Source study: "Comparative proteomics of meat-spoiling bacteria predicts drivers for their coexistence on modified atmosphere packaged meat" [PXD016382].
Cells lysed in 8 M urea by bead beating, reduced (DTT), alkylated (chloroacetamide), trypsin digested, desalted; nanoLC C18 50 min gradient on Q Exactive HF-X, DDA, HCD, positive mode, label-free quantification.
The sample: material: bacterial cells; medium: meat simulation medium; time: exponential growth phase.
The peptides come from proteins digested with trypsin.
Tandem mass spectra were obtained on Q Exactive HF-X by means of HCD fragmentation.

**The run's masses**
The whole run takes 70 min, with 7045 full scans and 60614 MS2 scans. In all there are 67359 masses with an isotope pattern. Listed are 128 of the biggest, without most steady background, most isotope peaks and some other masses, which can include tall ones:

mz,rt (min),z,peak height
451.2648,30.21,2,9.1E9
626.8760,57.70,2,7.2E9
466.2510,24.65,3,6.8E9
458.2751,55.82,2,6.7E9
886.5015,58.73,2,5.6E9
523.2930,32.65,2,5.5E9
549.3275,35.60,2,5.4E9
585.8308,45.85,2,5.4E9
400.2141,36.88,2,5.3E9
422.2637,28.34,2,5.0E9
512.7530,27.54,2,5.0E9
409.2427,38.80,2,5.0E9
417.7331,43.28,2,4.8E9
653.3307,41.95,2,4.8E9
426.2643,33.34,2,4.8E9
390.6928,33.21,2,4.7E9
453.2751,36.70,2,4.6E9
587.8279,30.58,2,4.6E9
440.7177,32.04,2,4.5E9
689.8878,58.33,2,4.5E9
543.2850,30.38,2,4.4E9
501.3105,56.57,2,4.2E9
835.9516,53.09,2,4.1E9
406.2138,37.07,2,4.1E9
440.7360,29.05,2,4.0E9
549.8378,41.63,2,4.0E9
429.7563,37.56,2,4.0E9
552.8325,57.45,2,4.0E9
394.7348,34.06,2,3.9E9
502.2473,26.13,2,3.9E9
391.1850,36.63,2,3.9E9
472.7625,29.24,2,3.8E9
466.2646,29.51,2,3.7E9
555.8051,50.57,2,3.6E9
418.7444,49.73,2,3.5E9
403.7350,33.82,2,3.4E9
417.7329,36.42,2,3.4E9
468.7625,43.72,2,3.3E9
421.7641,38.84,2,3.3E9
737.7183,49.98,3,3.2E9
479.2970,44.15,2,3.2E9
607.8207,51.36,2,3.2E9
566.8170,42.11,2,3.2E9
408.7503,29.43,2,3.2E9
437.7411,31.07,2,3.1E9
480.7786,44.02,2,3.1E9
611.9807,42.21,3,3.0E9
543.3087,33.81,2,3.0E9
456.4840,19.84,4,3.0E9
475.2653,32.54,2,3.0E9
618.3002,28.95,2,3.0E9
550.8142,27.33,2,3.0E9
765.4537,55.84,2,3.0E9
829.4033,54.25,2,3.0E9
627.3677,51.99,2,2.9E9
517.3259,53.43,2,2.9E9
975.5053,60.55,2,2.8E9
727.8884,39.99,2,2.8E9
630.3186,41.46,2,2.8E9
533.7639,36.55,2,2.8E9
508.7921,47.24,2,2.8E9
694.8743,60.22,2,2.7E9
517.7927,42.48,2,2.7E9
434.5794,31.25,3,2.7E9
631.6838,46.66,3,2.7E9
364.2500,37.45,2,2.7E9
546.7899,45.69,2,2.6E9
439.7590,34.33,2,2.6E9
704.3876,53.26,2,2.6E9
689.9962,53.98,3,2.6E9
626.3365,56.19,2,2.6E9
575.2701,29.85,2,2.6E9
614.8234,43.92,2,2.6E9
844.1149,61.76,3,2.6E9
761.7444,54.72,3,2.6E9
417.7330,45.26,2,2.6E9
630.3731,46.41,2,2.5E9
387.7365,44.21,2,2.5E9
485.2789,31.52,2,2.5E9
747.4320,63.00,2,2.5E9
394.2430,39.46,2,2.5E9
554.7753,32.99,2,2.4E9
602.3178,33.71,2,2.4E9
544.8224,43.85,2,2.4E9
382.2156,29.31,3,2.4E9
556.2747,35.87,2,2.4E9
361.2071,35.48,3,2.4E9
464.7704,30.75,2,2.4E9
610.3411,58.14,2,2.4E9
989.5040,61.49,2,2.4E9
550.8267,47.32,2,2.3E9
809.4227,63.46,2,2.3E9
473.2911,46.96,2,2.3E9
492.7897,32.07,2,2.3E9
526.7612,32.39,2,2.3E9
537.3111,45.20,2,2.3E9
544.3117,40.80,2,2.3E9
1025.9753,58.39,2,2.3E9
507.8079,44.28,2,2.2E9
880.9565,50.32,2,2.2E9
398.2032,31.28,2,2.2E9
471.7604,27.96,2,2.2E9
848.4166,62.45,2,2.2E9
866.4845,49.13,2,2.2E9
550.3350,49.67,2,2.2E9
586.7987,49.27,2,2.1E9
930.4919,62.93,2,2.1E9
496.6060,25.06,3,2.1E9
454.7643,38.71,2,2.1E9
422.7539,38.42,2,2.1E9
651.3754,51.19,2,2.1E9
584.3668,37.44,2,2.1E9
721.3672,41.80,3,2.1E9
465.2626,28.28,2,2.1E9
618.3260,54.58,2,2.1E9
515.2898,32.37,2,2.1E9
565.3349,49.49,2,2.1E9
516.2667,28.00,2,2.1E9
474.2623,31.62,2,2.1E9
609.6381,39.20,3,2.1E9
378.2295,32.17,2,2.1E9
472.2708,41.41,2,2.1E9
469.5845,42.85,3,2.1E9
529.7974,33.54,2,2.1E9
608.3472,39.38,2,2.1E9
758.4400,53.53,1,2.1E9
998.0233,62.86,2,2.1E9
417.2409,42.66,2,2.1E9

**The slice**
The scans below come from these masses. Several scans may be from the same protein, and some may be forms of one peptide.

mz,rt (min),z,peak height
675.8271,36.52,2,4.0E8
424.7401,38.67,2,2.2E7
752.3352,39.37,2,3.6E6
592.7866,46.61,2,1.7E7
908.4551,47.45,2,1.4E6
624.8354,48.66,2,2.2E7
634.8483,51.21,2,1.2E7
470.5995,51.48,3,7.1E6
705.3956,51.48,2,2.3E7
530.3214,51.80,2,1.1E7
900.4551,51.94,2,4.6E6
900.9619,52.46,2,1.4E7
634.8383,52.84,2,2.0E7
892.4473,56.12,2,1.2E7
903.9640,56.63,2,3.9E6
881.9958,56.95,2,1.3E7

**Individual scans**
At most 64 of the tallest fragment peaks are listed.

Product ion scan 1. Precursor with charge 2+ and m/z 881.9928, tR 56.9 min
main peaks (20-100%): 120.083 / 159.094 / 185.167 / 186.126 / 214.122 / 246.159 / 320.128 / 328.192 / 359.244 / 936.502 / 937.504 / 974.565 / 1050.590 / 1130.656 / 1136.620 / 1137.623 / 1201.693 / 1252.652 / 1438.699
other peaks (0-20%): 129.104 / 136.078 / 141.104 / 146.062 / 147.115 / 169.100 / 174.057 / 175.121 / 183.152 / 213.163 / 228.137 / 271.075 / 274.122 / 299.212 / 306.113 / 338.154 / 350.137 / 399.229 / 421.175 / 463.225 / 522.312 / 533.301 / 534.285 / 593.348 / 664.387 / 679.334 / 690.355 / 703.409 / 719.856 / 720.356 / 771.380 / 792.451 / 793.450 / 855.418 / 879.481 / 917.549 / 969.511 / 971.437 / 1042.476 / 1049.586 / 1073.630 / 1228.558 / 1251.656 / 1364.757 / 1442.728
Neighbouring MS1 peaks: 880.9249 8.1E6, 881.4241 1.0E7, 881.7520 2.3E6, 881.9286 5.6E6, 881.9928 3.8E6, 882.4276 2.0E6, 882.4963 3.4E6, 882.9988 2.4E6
Peak labels:
mz,ion
147.115,y1 +K
533.301,y5
703.409,y7 +GL
917.549,y9 +TI
974.565,y10 +G
1073.630,y11 +V
1130.656,y12 +G
1201.693,y13 +A
1364.757,y14 +Y
213.163,b2 +LV
328.192,b3 +D
399.229,b4 +A
690.355,b7 +YAG
129.104,y1-18
185.167,a2
136.078,Y immonium
Plausible peptides:
- LVDAYAGVGTIGLSLADK | secure
Source protein: 23S rRNA (Uracil(1939)-C(5))-methyltransferase RlmD (rlmD, A0A9Q3XS81)

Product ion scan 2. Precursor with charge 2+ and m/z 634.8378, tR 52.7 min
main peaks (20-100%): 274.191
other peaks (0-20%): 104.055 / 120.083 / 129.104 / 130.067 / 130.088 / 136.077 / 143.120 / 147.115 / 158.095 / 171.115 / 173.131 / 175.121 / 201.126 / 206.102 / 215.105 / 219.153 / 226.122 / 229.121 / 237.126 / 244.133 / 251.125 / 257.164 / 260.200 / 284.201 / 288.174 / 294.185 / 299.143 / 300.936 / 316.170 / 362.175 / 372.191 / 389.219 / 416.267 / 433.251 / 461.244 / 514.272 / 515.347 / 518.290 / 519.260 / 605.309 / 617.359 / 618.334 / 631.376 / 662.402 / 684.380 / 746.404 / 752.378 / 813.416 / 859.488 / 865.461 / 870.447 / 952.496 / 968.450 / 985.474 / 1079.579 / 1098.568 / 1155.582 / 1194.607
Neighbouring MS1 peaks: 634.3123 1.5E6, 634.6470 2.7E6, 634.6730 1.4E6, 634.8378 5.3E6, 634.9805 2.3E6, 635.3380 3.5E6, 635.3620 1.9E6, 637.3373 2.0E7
Peak labels:
mz,ion
147.115,y1 +K
294.185,y2 +F
514.272,y4 +GY
684.380,y6 +GI
870.447,y8 +GE
985.474,y9 +N(+0.98)
1098.568,y10 +I
1155.582,y11 +G
171.115,b2 +LG
284.201,b3 +I
129.104,y1-18
130.088,y1-17
968.450,y9-17
143.120,a2
120.083,F immonium
136.077,Y immonium
Plausible peptides:
- LGIN(+0.98)GEGIGYFK | secure
Source protein: 23S rRNA (Uracil(1939)-C(5))-methyltransferase RlmD (rlmD, A0A9Q3XS81)

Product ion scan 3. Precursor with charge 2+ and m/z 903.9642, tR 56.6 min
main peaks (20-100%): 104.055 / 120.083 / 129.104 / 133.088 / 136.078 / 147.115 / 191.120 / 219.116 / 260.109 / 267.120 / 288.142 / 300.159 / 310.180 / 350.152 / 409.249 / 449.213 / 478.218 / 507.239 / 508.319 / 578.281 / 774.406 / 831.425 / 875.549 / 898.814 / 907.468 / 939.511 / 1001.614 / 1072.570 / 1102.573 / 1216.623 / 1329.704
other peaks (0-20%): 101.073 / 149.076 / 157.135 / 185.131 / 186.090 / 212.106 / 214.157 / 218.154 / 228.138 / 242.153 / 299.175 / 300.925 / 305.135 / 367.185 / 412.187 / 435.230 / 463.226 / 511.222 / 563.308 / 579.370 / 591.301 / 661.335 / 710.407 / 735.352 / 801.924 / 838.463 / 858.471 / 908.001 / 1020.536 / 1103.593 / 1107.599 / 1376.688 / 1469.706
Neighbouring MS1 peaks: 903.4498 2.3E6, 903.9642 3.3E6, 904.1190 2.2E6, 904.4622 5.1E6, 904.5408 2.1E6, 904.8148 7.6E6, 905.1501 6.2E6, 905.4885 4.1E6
Peak labels:
mz,ion
147.115,y1 +K
310.180,y2 +Y
409.249,y3 +V
508.319,y4 +V
710.407,y6 +MA
838.463,y7 +Q
939.511,y8 +T
1102.573,y9 +Y
1216.623,y10 +N
1329.704,y11 +L
219.116,b2 +AF
478.218,b4 +MQ
591.301,b5 +L
129.104,y1-18
191.120,a2
563.308,a5
101.073,Q immonium
104.055,M immonium
120.083,F immonium
136.078,Y immonium
Plausible peptides:
- AFMQLNYTQMAVVYK | secure
Source protein: 23S rRNA (Uracil(1939)-C(5))-methyltransferase RlmD (rlmD, A0A9Q3XS81)

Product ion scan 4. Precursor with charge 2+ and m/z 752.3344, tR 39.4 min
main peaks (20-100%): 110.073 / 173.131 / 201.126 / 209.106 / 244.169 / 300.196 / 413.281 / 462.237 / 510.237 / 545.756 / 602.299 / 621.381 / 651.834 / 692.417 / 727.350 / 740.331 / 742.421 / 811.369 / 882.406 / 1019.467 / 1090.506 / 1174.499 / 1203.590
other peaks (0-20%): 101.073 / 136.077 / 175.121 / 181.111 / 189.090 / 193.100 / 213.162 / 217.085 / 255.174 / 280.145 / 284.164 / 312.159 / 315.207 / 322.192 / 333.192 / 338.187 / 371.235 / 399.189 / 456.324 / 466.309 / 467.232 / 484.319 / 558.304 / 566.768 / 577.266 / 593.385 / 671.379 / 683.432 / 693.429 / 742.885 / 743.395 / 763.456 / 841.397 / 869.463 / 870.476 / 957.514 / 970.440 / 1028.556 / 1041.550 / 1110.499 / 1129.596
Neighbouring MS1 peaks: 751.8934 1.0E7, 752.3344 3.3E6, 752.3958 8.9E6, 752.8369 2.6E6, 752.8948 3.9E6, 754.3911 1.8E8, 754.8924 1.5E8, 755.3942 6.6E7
Peak labels:
mz,ion
175.121,y1 +R
338.187,y2 +Y
467.232,y3 +E
727.350,y5 +PY
841.397,y6 +N
970.440,y7 +E
1174.499,y9 +GM(+15.99)
217.085,b2 +DT
1110.499,y9-64
312.159,b3-18
189.090,a2
136.077,Y immonium
Plausible peptides:
- DTIGM(+15.99)ENPYEYR | probable
Source protein: 23S rRNA (Uracil(1939)-C(5))-methyltransferase RlmD (rlmD, A0A9Q3XS81)

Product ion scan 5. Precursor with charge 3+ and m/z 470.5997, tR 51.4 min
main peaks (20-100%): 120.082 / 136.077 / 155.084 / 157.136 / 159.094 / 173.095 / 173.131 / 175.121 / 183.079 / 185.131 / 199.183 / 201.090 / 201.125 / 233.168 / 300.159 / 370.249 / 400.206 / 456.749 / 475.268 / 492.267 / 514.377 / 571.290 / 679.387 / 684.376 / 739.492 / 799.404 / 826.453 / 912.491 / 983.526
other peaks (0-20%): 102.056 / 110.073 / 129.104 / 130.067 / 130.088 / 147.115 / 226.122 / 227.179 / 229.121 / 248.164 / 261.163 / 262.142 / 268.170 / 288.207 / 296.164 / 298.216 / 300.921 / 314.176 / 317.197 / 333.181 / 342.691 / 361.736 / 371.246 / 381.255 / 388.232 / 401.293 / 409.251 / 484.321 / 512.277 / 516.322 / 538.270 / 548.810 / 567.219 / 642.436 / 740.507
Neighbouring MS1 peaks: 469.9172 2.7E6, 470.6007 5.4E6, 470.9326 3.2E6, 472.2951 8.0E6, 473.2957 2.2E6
Peak labels:
mz,ion
147.115,y1 +K
262.142,y2 +D
333.181,y3 +A
571.290,y5 +TH
684.376,y6 +L
342.691,y6^2
799.404,y7 +D
400.206,y7^2
912.491,y8 +L
456.749,y8^2
983.526,y9 +A
492.267,y9^2
548.810,y10^2 +L
201.090,b2 +EA
314.176,b3 +L
129.104,y1-18
130.088,y1-17
183.079,b2-18
296.164,b3-18
409.251,b4-18
102.056,a1
173.095,a2
298.216,internal ALL
300.159,internal ALD
110.073,H immonium
Plausible peptides:
- EALLALDLTHADK | secure
Source protein: 23S rRNA (Uracil(1939)-C(5))-methyltransferase RlmD (rlmD, A0A9Q3XS81)

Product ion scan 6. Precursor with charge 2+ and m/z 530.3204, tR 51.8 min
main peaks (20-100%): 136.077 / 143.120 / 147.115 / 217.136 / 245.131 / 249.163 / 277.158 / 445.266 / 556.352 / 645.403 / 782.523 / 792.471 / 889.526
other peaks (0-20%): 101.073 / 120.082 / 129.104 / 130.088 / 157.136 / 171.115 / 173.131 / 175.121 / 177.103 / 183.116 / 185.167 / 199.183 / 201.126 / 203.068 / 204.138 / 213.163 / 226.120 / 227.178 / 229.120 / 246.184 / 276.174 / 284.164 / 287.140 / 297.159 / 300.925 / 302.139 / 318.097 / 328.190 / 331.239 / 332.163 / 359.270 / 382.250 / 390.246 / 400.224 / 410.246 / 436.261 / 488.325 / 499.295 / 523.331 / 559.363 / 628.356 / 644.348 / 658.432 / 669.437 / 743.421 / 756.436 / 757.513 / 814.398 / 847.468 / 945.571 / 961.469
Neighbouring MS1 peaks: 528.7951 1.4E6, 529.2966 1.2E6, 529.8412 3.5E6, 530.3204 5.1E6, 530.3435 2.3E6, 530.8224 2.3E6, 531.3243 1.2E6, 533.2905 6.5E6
Peak labels:
mz,ion
147.115,y1 +K
246.184,y2 +V
359.270,y3 +L
645.403,y6 +SAQ
792.471,y7 +F
889.526,y8 +P
445.266,y8^2
171.115,b2 +GL
129.104,y1-18
130.088,y1-17
436.261,y8-18^2
143.120,a2
287.140,internal SAQ
332.163,internal PFS
400.224,internal SAQL
644.348,internal PFSAQL
101.073,Q immonium
120.082,F immonium
Plausible peptides:
- GLPFSAQLVK | secure
Source protein: Amino acid permease (C122C_1440, A0ABM9V6L4)
Likely co-fragmented peptide: YIILPQAIK [z=2] - b2 277.158, y3 331.239, b3 390.246, y5 556.352, y6 669.437, y7 782.523

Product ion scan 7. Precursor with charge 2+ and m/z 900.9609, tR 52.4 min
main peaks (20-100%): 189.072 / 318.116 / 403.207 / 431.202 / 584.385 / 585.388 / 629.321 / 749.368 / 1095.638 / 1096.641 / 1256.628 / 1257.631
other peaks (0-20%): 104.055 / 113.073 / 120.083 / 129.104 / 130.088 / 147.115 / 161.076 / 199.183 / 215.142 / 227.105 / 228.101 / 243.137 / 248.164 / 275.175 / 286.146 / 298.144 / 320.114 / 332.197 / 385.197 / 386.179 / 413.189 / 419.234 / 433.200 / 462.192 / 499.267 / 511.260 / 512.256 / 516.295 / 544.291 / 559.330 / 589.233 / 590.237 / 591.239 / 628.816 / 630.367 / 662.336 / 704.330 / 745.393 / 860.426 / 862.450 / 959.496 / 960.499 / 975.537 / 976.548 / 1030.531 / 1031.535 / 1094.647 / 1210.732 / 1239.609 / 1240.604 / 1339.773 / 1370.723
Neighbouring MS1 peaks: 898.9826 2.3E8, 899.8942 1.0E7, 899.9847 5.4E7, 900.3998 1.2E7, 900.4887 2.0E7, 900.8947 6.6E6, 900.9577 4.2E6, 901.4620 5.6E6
Peak labels:
mz,ion
147.115,y1 +K
332.197,y3 +NA
559.330,y5 +NI
630.367,y6 +A
745.393,y7 +D
860.426,y8 +D
959.496,y9 +V
1030.531,y10 +A
1256.628,y12 +PE
628.816,y12^2
189.072,b2 +GM
318.116,b3 +E
431.202,b4 +I
544.291,b5 +I
129.104,y1-18
130.088,y1-17
1239.609,y12-17
413.189,b4-18
161.076,a2
403.207,a4
516.295,a5
286.146,internal AVD
298.144,internal PEA
104.055,M immonium
629.321,y12^2 M+1
960.499,y9 M+1
1031.535,y10 M+1
1240.604,y12-17 M+1
1257.631,y12 M+1
Plausible peptides:
- GMEIIPEAVDDANINAK isolated at M+1 | secure
Source protein: 23S rRNA (Uracil(1939)-C(5))-methyltransferase RlmD (rlmD, A0A9Q3XS81)

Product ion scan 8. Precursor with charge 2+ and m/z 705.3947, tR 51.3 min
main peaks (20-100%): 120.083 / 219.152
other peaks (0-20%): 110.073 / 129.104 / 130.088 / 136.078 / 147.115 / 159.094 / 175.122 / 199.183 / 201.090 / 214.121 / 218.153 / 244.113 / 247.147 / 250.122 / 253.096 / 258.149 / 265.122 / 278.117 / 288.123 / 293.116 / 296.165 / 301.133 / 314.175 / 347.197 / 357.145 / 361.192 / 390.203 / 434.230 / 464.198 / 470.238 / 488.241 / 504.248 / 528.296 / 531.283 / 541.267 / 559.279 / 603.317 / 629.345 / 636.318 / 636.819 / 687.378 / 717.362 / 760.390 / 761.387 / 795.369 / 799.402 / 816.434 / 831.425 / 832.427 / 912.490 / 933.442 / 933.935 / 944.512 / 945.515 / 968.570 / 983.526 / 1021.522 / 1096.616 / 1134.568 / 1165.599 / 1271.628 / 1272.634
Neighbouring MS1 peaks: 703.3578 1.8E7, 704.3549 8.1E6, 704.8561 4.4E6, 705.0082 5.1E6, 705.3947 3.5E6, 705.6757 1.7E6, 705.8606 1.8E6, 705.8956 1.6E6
The same neutral mass as scan 5, in a different charge state and at about the same time. The peaks in common include that scan's b2, b3, y1, y7, y8 and y9.
Peak labels:
mz,ion
147.115,y1 +K
470.238,y4 +HAD
799.402,y7 +DLT
912.490,y8 +L
983.526,y9 +A
1096.616,y10 +L
201.090,b2 +EA
314.175,b3 +L
129.104,y1-18
130.088,y1-17
296.165,b3-18
110.073,H immonium
Plausible peptides:
- EALLALDLTHADK | probable
Source protein: 23S rRNA (Uracil(1939)-C(5))-methyltransferase RlmD (rlmD, A0A9Q3XS81)
Likely co-fragmented peptide: GWGYLAMTPGQAR [z=2] - y1 175.122, b2 244.113, b3 301.133, b4 464.198, y5 528.296, y6 629.345, y7 760.390, y8 831.425, y9 944.512

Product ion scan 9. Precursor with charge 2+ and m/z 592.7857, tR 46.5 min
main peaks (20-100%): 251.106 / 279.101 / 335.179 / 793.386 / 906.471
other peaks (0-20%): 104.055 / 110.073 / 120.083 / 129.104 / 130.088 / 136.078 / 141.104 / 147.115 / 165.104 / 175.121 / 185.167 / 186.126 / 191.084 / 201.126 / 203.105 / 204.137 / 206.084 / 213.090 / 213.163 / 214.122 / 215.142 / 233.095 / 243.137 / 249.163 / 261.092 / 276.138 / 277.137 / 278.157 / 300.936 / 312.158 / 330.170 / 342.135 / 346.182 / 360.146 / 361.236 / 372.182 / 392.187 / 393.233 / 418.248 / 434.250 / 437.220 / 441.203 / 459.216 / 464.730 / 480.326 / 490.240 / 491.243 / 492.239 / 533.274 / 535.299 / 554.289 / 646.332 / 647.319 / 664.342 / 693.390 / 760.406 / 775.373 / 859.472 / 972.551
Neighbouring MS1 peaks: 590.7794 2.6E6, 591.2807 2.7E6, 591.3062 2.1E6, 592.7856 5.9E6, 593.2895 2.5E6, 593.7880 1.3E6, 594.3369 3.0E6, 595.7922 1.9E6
Peak labels:
mz,ion
147.115,y1 +K
204.137,y2 +G
335.179,y3 +M
434.250,y4 +V
535.299,y5 +T
664.342,y6 +E
793.386,y7 +E
906.471,y8 +I
279.101,b2 +DY
392.187,b3 +I
129.104,y1-18
130.088,y1-17
186.126,y2-18
646.332,y6-18
647.319,y6-17
775.373,y7-18
261.092,b2-18
251.106,a2
201.126,internal TV
215.142,internal IE-28
243.137,internal IE
312.158,internal ETV-18
330.170,internal ETV
342.135,internal EET-18
360.146,internal EET
372.182,internal IEE
459.216,internal EETV
104.055,M immonium
136.078,Y immonium
Plausible peptides:
- DYIEETVMGK | secure
Source protein: 23S rRNA (Uracil(1939)-C(5))-methyltransferase RlmD (rlmD, A0A9Q3XS81)

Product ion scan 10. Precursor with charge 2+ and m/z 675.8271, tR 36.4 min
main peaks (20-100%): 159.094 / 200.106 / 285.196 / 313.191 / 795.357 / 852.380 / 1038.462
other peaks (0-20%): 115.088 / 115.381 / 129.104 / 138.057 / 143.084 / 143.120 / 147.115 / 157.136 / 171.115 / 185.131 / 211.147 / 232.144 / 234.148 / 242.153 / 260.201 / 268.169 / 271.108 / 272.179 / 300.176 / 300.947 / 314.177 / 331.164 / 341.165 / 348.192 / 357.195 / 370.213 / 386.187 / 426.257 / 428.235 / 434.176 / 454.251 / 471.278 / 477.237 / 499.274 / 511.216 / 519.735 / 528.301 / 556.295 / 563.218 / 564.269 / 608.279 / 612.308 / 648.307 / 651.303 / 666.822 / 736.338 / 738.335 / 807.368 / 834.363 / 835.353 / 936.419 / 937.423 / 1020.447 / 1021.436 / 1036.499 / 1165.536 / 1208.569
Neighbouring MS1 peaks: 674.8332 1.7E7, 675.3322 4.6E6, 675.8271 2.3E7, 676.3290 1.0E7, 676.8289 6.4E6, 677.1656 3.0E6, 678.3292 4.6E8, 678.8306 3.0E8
Peak labels:
mz,ion
147.115,y1 +K
234.148,y2 +S
348.192,y3 +N
477.237,y4 +E
564.269,y5 +S
651.303,y6 +S
738.335,y7 +S
795.357,y8 +G
852.380,y9 +G
1038.462,y10 +W
519.735,y10^2
1208.569,y12 +GL
143.084,b2 +AA
200.106,b3 +G
313.191,b4 +L
499.274,b5 +W
556.295,b6 +G
129.104,y1-18
331.164,y3-17
834.363,y9-18
835.353,y9-17
1020.447,y10-18
1021.436,y10-17
511.216,y10-17^2
115.088,a2
285.196,a4
471.278,a5
528.301,a6
666.822,p-18^2
143.120,internal GL-28
171.115,internal GL
242.153,internal AGL
272.179,internal LW-28
300.176,internal LW
357.195,internal GLW
428.235,internal AGLW
159.094,W immonium
Plausible peptides:
- AAGLWGGSSSENSK | secure
Source protein: Oligopeptide ABC transporter, periplasmic oligopeptide-binding protein OppA (TC 3.A.1.5.1) (C122C_1639, A0A9Q3SX55)

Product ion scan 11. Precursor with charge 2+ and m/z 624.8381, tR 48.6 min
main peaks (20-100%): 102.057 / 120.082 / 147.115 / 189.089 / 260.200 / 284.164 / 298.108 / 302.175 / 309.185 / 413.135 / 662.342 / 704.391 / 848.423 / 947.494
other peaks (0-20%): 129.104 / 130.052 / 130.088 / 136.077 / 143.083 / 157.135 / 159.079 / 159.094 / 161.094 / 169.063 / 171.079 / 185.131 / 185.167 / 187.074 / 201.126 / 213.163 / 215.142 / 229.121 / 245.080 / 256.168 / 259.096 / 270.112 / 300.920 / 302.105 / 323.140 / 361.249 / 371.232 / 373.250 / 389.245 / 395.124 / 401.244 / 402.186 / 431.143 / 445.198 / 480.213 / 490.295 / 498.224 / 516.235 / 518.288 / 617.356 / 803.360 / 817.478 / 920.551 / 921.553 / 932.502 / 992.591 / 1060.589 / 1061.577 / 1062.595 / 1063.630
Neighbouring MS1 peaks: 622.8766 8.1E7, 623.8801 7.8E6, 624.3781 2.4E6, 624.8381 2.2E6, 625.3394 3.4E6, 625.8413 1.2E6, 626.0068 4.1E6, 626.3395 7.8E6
Peak labels:
mz,ion
147.115,y1 +K
260.200,y2 +I
361.249,y3 +T
490.295,y4 +E
662.342,y6 +GD
848.423,y7 +W
947.494,y8 +V
1060.589,y9 +L
189.089,b2 +TS
302.175,b3 +L
401.244,b4 +V
129.104,y1-18
130.088,y1-17
171.079,b2-18
284.164,b3-18
161.094,a2
373.250,a4
102.057,E immonium
159.094,W immonium
Plausible peptides:
- TSLVWGDETIK | secure
Source protein: 23S rRNA (Uracil(1939)-C(5))-methyltransferase RlmD (rlmD, A0A9Q3XS81)

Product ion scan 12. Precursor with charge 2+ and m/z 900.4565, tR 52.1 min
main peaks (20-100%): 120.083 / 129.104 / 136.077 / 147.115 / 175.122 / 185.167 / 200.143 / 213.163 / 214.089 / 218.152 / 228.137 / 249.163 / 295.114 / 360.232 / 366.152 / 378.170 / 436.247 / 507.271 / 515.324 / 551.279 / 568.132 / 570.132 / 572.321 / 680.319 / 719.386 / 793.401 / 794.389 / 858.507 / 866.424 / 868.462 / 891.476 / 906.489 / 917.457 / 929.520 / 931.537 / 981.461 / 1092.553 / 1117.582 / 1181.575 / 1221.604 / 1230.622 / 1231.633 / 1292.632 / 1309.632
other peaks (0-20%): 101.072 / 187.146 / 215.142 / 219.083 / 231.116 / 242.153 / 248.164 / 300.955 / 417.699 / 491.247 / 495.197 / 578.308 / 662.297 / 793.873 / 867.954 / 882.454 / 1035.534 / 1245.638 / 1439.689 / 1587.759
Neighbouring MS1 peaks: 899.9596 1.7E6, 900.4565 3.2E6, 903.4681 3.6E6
Peak labels:
mz,ion
175.122,y1 +R
572.321,y5
719.386,y6 +F
866.424,y7 +M(+15.99)
981.461,y8 +D
1181.575,y10 +SI
1309.632,y11 +Q
793.401,y13^2 +YI
378.170,b3 +VDY
491.247,b4 +I
917.457,y8-64
1117.582,y10-64
1245.638,y11-64
1292.632,y11-17
101.072,Q immonium
120.083,F immonium
136.077,Y immonium
Plausible peptides:
- VDYIQSIDM(+15.99)FPQTAR | probable
Source protein: 23S rRNA (Uracil(1939)-C(5))-methyltransferase RlmD (rlmD, A0A9Q3XS81)
Likely co-fragmented peptide: VIFM(+15.99)AEGEILEDSTTK [z=2] - y1 147.115, b2 213.163, y2 248.164, b3 360.232, y4 436.247, b4 507.271, b5 578.308, y6 680.319, y8 906.489, y9 1035.534, y10 1092.553, y11 1221.604

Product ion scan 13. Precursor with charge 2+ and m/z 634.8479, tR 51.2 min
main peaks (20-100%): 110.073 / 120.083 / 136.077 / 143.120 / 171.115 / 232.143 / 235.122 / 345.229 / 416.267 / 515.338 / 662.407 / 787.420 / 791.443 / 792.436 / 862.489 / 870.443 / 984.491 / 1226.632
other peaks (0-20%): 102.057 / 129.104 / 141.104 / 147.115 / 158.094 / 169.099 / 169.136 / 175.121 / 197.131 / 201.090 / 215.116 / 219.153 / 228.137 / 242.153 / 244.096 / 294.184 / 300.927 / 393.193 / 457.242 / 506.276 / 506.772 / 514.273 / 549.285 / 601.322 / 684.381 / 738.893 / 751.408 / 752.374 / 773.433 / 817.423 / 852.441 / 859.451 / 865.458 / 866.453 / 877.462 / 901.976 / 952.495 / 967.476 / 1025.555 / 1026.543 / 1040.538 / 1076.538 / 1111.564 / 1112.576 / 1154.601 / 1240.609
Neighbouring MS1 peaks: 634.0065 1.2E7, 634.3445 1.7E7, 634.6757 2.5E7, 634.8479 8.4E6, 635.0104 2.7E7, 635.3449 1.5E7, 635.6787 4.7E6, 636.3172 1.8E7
Peak labels:
mz,ion
147.115,y1 +K
294.184,y2 +F
514.273,y4 +GY
684.381,y6 +GI
870.443,y8 +GE
984.491,y9 +N
549.285,y10^2 +I
1154.601,y11 +G
171.115,b2 +LG
129.104,y1-18
852.441,y8-18
967.476,y9-17
143.120,a2
228.137,internal GIG
244.096,internal GEG
102.057,E immonium
120.083,F immonium
136.077,Y immonium
Plausible peptides:
- LGINGEGIGYFK isolated at M+1 | secure
Source protein: 23S rRNA (Uracil(1939)-C(5))-methyltransferase RlmD (rlmD, A0A9Q3XS81)

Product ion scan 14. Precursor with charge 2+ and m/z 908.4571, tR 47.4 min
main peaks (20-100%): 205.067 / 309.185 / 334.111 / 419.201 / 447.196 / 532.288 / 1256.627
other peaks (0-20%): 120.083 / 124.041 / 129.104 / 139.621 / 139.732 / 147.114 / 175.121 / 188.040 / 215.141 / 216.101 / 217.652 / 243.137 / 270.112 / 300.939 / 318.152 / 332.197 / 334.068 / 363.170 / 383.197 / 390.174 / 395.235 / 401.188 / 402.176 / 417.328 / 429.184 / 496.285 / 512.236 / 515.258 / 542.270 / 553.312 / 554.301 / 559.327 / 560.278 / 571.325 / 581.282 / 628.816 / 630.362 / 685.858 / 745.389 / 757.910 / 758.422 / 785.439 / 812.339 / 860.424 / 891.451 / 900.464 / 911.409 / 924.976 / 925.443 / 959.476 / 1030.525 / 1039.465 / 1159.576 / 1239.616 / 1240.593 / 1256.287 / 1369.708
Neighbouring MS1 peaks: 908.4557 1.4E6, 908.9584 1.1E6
Peak labels:
mz,ion
147.114,y1 +K
332.197,y3 +NA
559.327,y5 +NI
630.362,y6 +A
745.389,y7 +D
860.424,y8 +D
959.476,y9 +V
1030.525,y10 +A
1159.576,y11 +E
1256.627,y12 +P
628.816,y12^2
1369.708,y13 +I
205.067,b2 +GM(+15.99)
334.111,b3 +E
447.196,b4 +I
560.278,b5 +I
129.104,y1-18
1239.616,y12-17
270.112,b3-64
383.197,b4-64
429.184,b4-18
496.285,b5-64
542.270,b5-18
419.201,a4
532.288,a5
215.141,internal EI-28
243.137,internal EI
390.174,internal M(+15.99)EI
Plausible peptides:
- GM(+15.99)EIIPEAVDDANINAK | secure
Source protein: 23S rRNA (Uracil(1939)-C(5))-methyltransferase RlmD (rlmD, A0A9Q3XS81)

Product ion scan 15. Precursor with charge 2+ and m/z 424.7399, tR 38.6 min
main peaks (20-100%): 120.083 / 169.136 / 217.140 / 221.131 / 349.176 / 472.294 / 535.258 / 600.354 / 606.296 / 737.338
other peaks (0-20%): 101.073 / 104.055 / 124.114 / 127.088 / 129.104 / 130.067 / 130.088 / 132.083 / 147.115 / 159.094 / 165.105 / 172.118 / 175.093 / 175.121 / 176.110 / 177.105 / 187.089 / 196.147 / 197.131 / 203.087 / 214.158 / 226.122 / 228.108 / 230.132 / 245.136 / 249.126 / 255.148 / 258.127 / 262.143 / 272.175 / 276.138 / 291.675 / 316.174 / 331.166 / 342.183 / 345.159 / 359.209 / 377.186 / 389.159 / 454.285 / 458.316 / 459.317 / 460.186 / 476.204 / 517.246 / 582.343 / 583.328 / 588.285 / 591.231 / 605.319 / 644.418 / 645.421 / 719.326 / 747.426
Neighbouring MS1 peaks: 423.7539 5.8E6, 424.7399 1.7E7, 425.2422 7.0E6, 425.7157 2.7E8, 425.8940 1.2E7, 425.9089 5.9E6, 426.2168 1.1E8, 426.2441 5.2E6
Peak labels:
mz,ion
175.121,y1 +R
272.175,y2 +P
359.209,y3 +S
472.294,y4 +L
600.354,y5 +Q
747.426,y6 +F
249.126,b2 +TF
377.186,b3 +Q
255.148,y2-17
342.183,y3-17
454.285,y4-18
582.343,y5-18
583.328,y5-17
291.675,y5-18^2
221.131,a2
101.073,Q immonium
120.083,F immonium
Plausible peptides:
- TFQLSPR | secure
Source protein: 23S rRNA (Uracil(1939)-C(5))-methyltransferase RlmD (rlmD, A0A9Q3XS81)
Likely co-fragmented peptide: IMAWSDK [z=2] - y1 147.115, b2 245.136, y2 262.143, b3 316.174, y3 349.176, y4 535.258, y5 606.296, y6 737.338

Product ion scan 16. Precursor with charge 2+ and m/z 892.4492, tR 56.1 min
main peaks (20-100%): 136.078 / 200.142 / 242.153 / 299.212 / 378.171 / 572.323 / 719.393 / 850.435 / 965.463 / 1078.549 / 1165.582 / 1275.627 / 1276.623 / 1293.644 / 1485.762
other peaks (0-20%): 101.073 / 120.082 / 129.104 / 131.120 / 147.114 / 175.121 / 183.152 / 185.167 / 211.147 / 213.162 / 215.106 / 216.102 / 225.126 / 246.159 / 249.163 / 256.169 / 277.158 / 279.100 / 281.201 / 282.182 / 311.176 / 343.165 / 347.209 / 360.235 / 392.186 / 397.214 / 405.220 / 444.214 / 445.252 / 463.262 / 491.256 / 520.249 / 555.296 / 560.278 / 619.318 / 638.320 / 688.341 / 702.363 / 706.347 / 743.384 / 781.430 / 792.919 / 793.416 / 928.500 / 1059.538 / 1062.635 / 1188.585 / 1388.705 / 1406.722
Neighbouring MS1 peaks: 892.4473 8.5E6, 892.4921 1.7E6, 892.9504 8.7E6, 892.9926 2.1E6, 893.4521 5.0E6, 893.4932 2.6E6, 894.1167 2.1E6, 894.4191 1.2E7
Against scan 12, the neutral mass is about 16.01 Da lighter. The peaks in common include scan 12's b3, b4, y1, y5 and y6. Shifted by that mass: that scan's y8 to 965.463, y10 to 1165.582, y11 to 1293.644.
Peak labels:
mz,ion
175.121,y1 +R
246.159,y2 +A
347.209,y3 +T
572.323,y5 +PQ
719.393,y6 +F
850.435,y7 +M
965.463,y8 +D
1078.549,y9 +I
1165.582,y10 +S
1293.644,y11 +Q
1406.722,y12 +I
215.106,b2 +VD
378.171,b3 +Y
491.256,b4 +I
619.318,b5 +Q
706.347,b6 +S
555.296,y5-17
702.363,y6-17
1275.627,y11-18
1276.623,y11-17
638.320,y11-18^2
1388.705,y12-18
688.341,b6-18
463.262,a4
216.102,internal QS
242.153,internal IQ
249.163,internal YI-28
277.158,internal YI
279.100,internal DY
392.186,internal DYI
405.220,internal YIQ
444.214,internal QSID
520.249,internal DYIQ
101.073,Q immonium
120.082,F immonium
136.078,Y immonium
Plausible peptides:
- VDYIQSIDMFPQTAR | secure
Source protein: 23S rRNA (Uracil(1939)-C(5))-methyltransferase RlmD (rlmD, A0A9Q3XS81)

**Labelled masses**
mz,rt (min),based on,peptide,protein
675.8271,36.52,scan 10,AAGLWGGSSSENSK,"Oligopeptide ABC transporter, periplasmic oligopeptide-binding protein OppA (TC 3.A.1.5.1) (A0A9Q3SX55)"
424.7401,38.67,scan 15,TFQLSPR,rlmD
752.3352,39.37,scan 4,DTIGM(+15.99)ENPYEYR,rlmD
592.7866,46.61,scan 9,DYIEETVMGK,rlmD
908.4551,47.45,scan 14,GM(+15.99)EIIPEAVDDANINAK,rlmD
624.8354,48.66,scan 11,TSLVWGDETIK,rlmD
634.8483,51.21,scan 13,LGINGEGIGYFK isolated at M+1,rlmD
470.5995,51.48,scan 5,EALLALDLTHADK,rlmD
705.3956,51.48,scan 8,EALLALDLTHADK,rlmD
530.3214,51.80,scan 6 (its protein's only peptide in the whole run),GLPFSAQLVK,Amino acid permease (A0ABM9V6L4) (rests on one peptide)
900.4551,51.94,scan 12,VDYIQSIDM(+15.99)FPQTAR,rlmD
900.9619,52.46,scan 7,GMEIIPEAVDDANINAK isolated at M+1,rlmD
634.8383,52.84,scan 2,LGIN(+0.98)GEGIGYFK,rlmD
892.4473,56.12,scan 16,VDYIQSIDMFPQTAR,rlmD
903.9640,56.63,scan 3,AFMQLNYTQMAVVYK,rlmD
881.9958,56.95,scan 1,LVDAYAGVGTIGLSLADK,rlmD

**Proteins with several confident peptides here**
- Scans 1, 2, 3, 4, 5, 7, 8, 9, 11, 12, 13, 14, 15 and 16: 10 peptides of 23S rRNA (Uracil(1939)-C(5))-methyltransferase RlmD (rlmD, A0A9Q3XS81). These scans cover residues 60-71, 163-174, 295-305, 310-372, 378-394 and 473-487 of its 498 residues.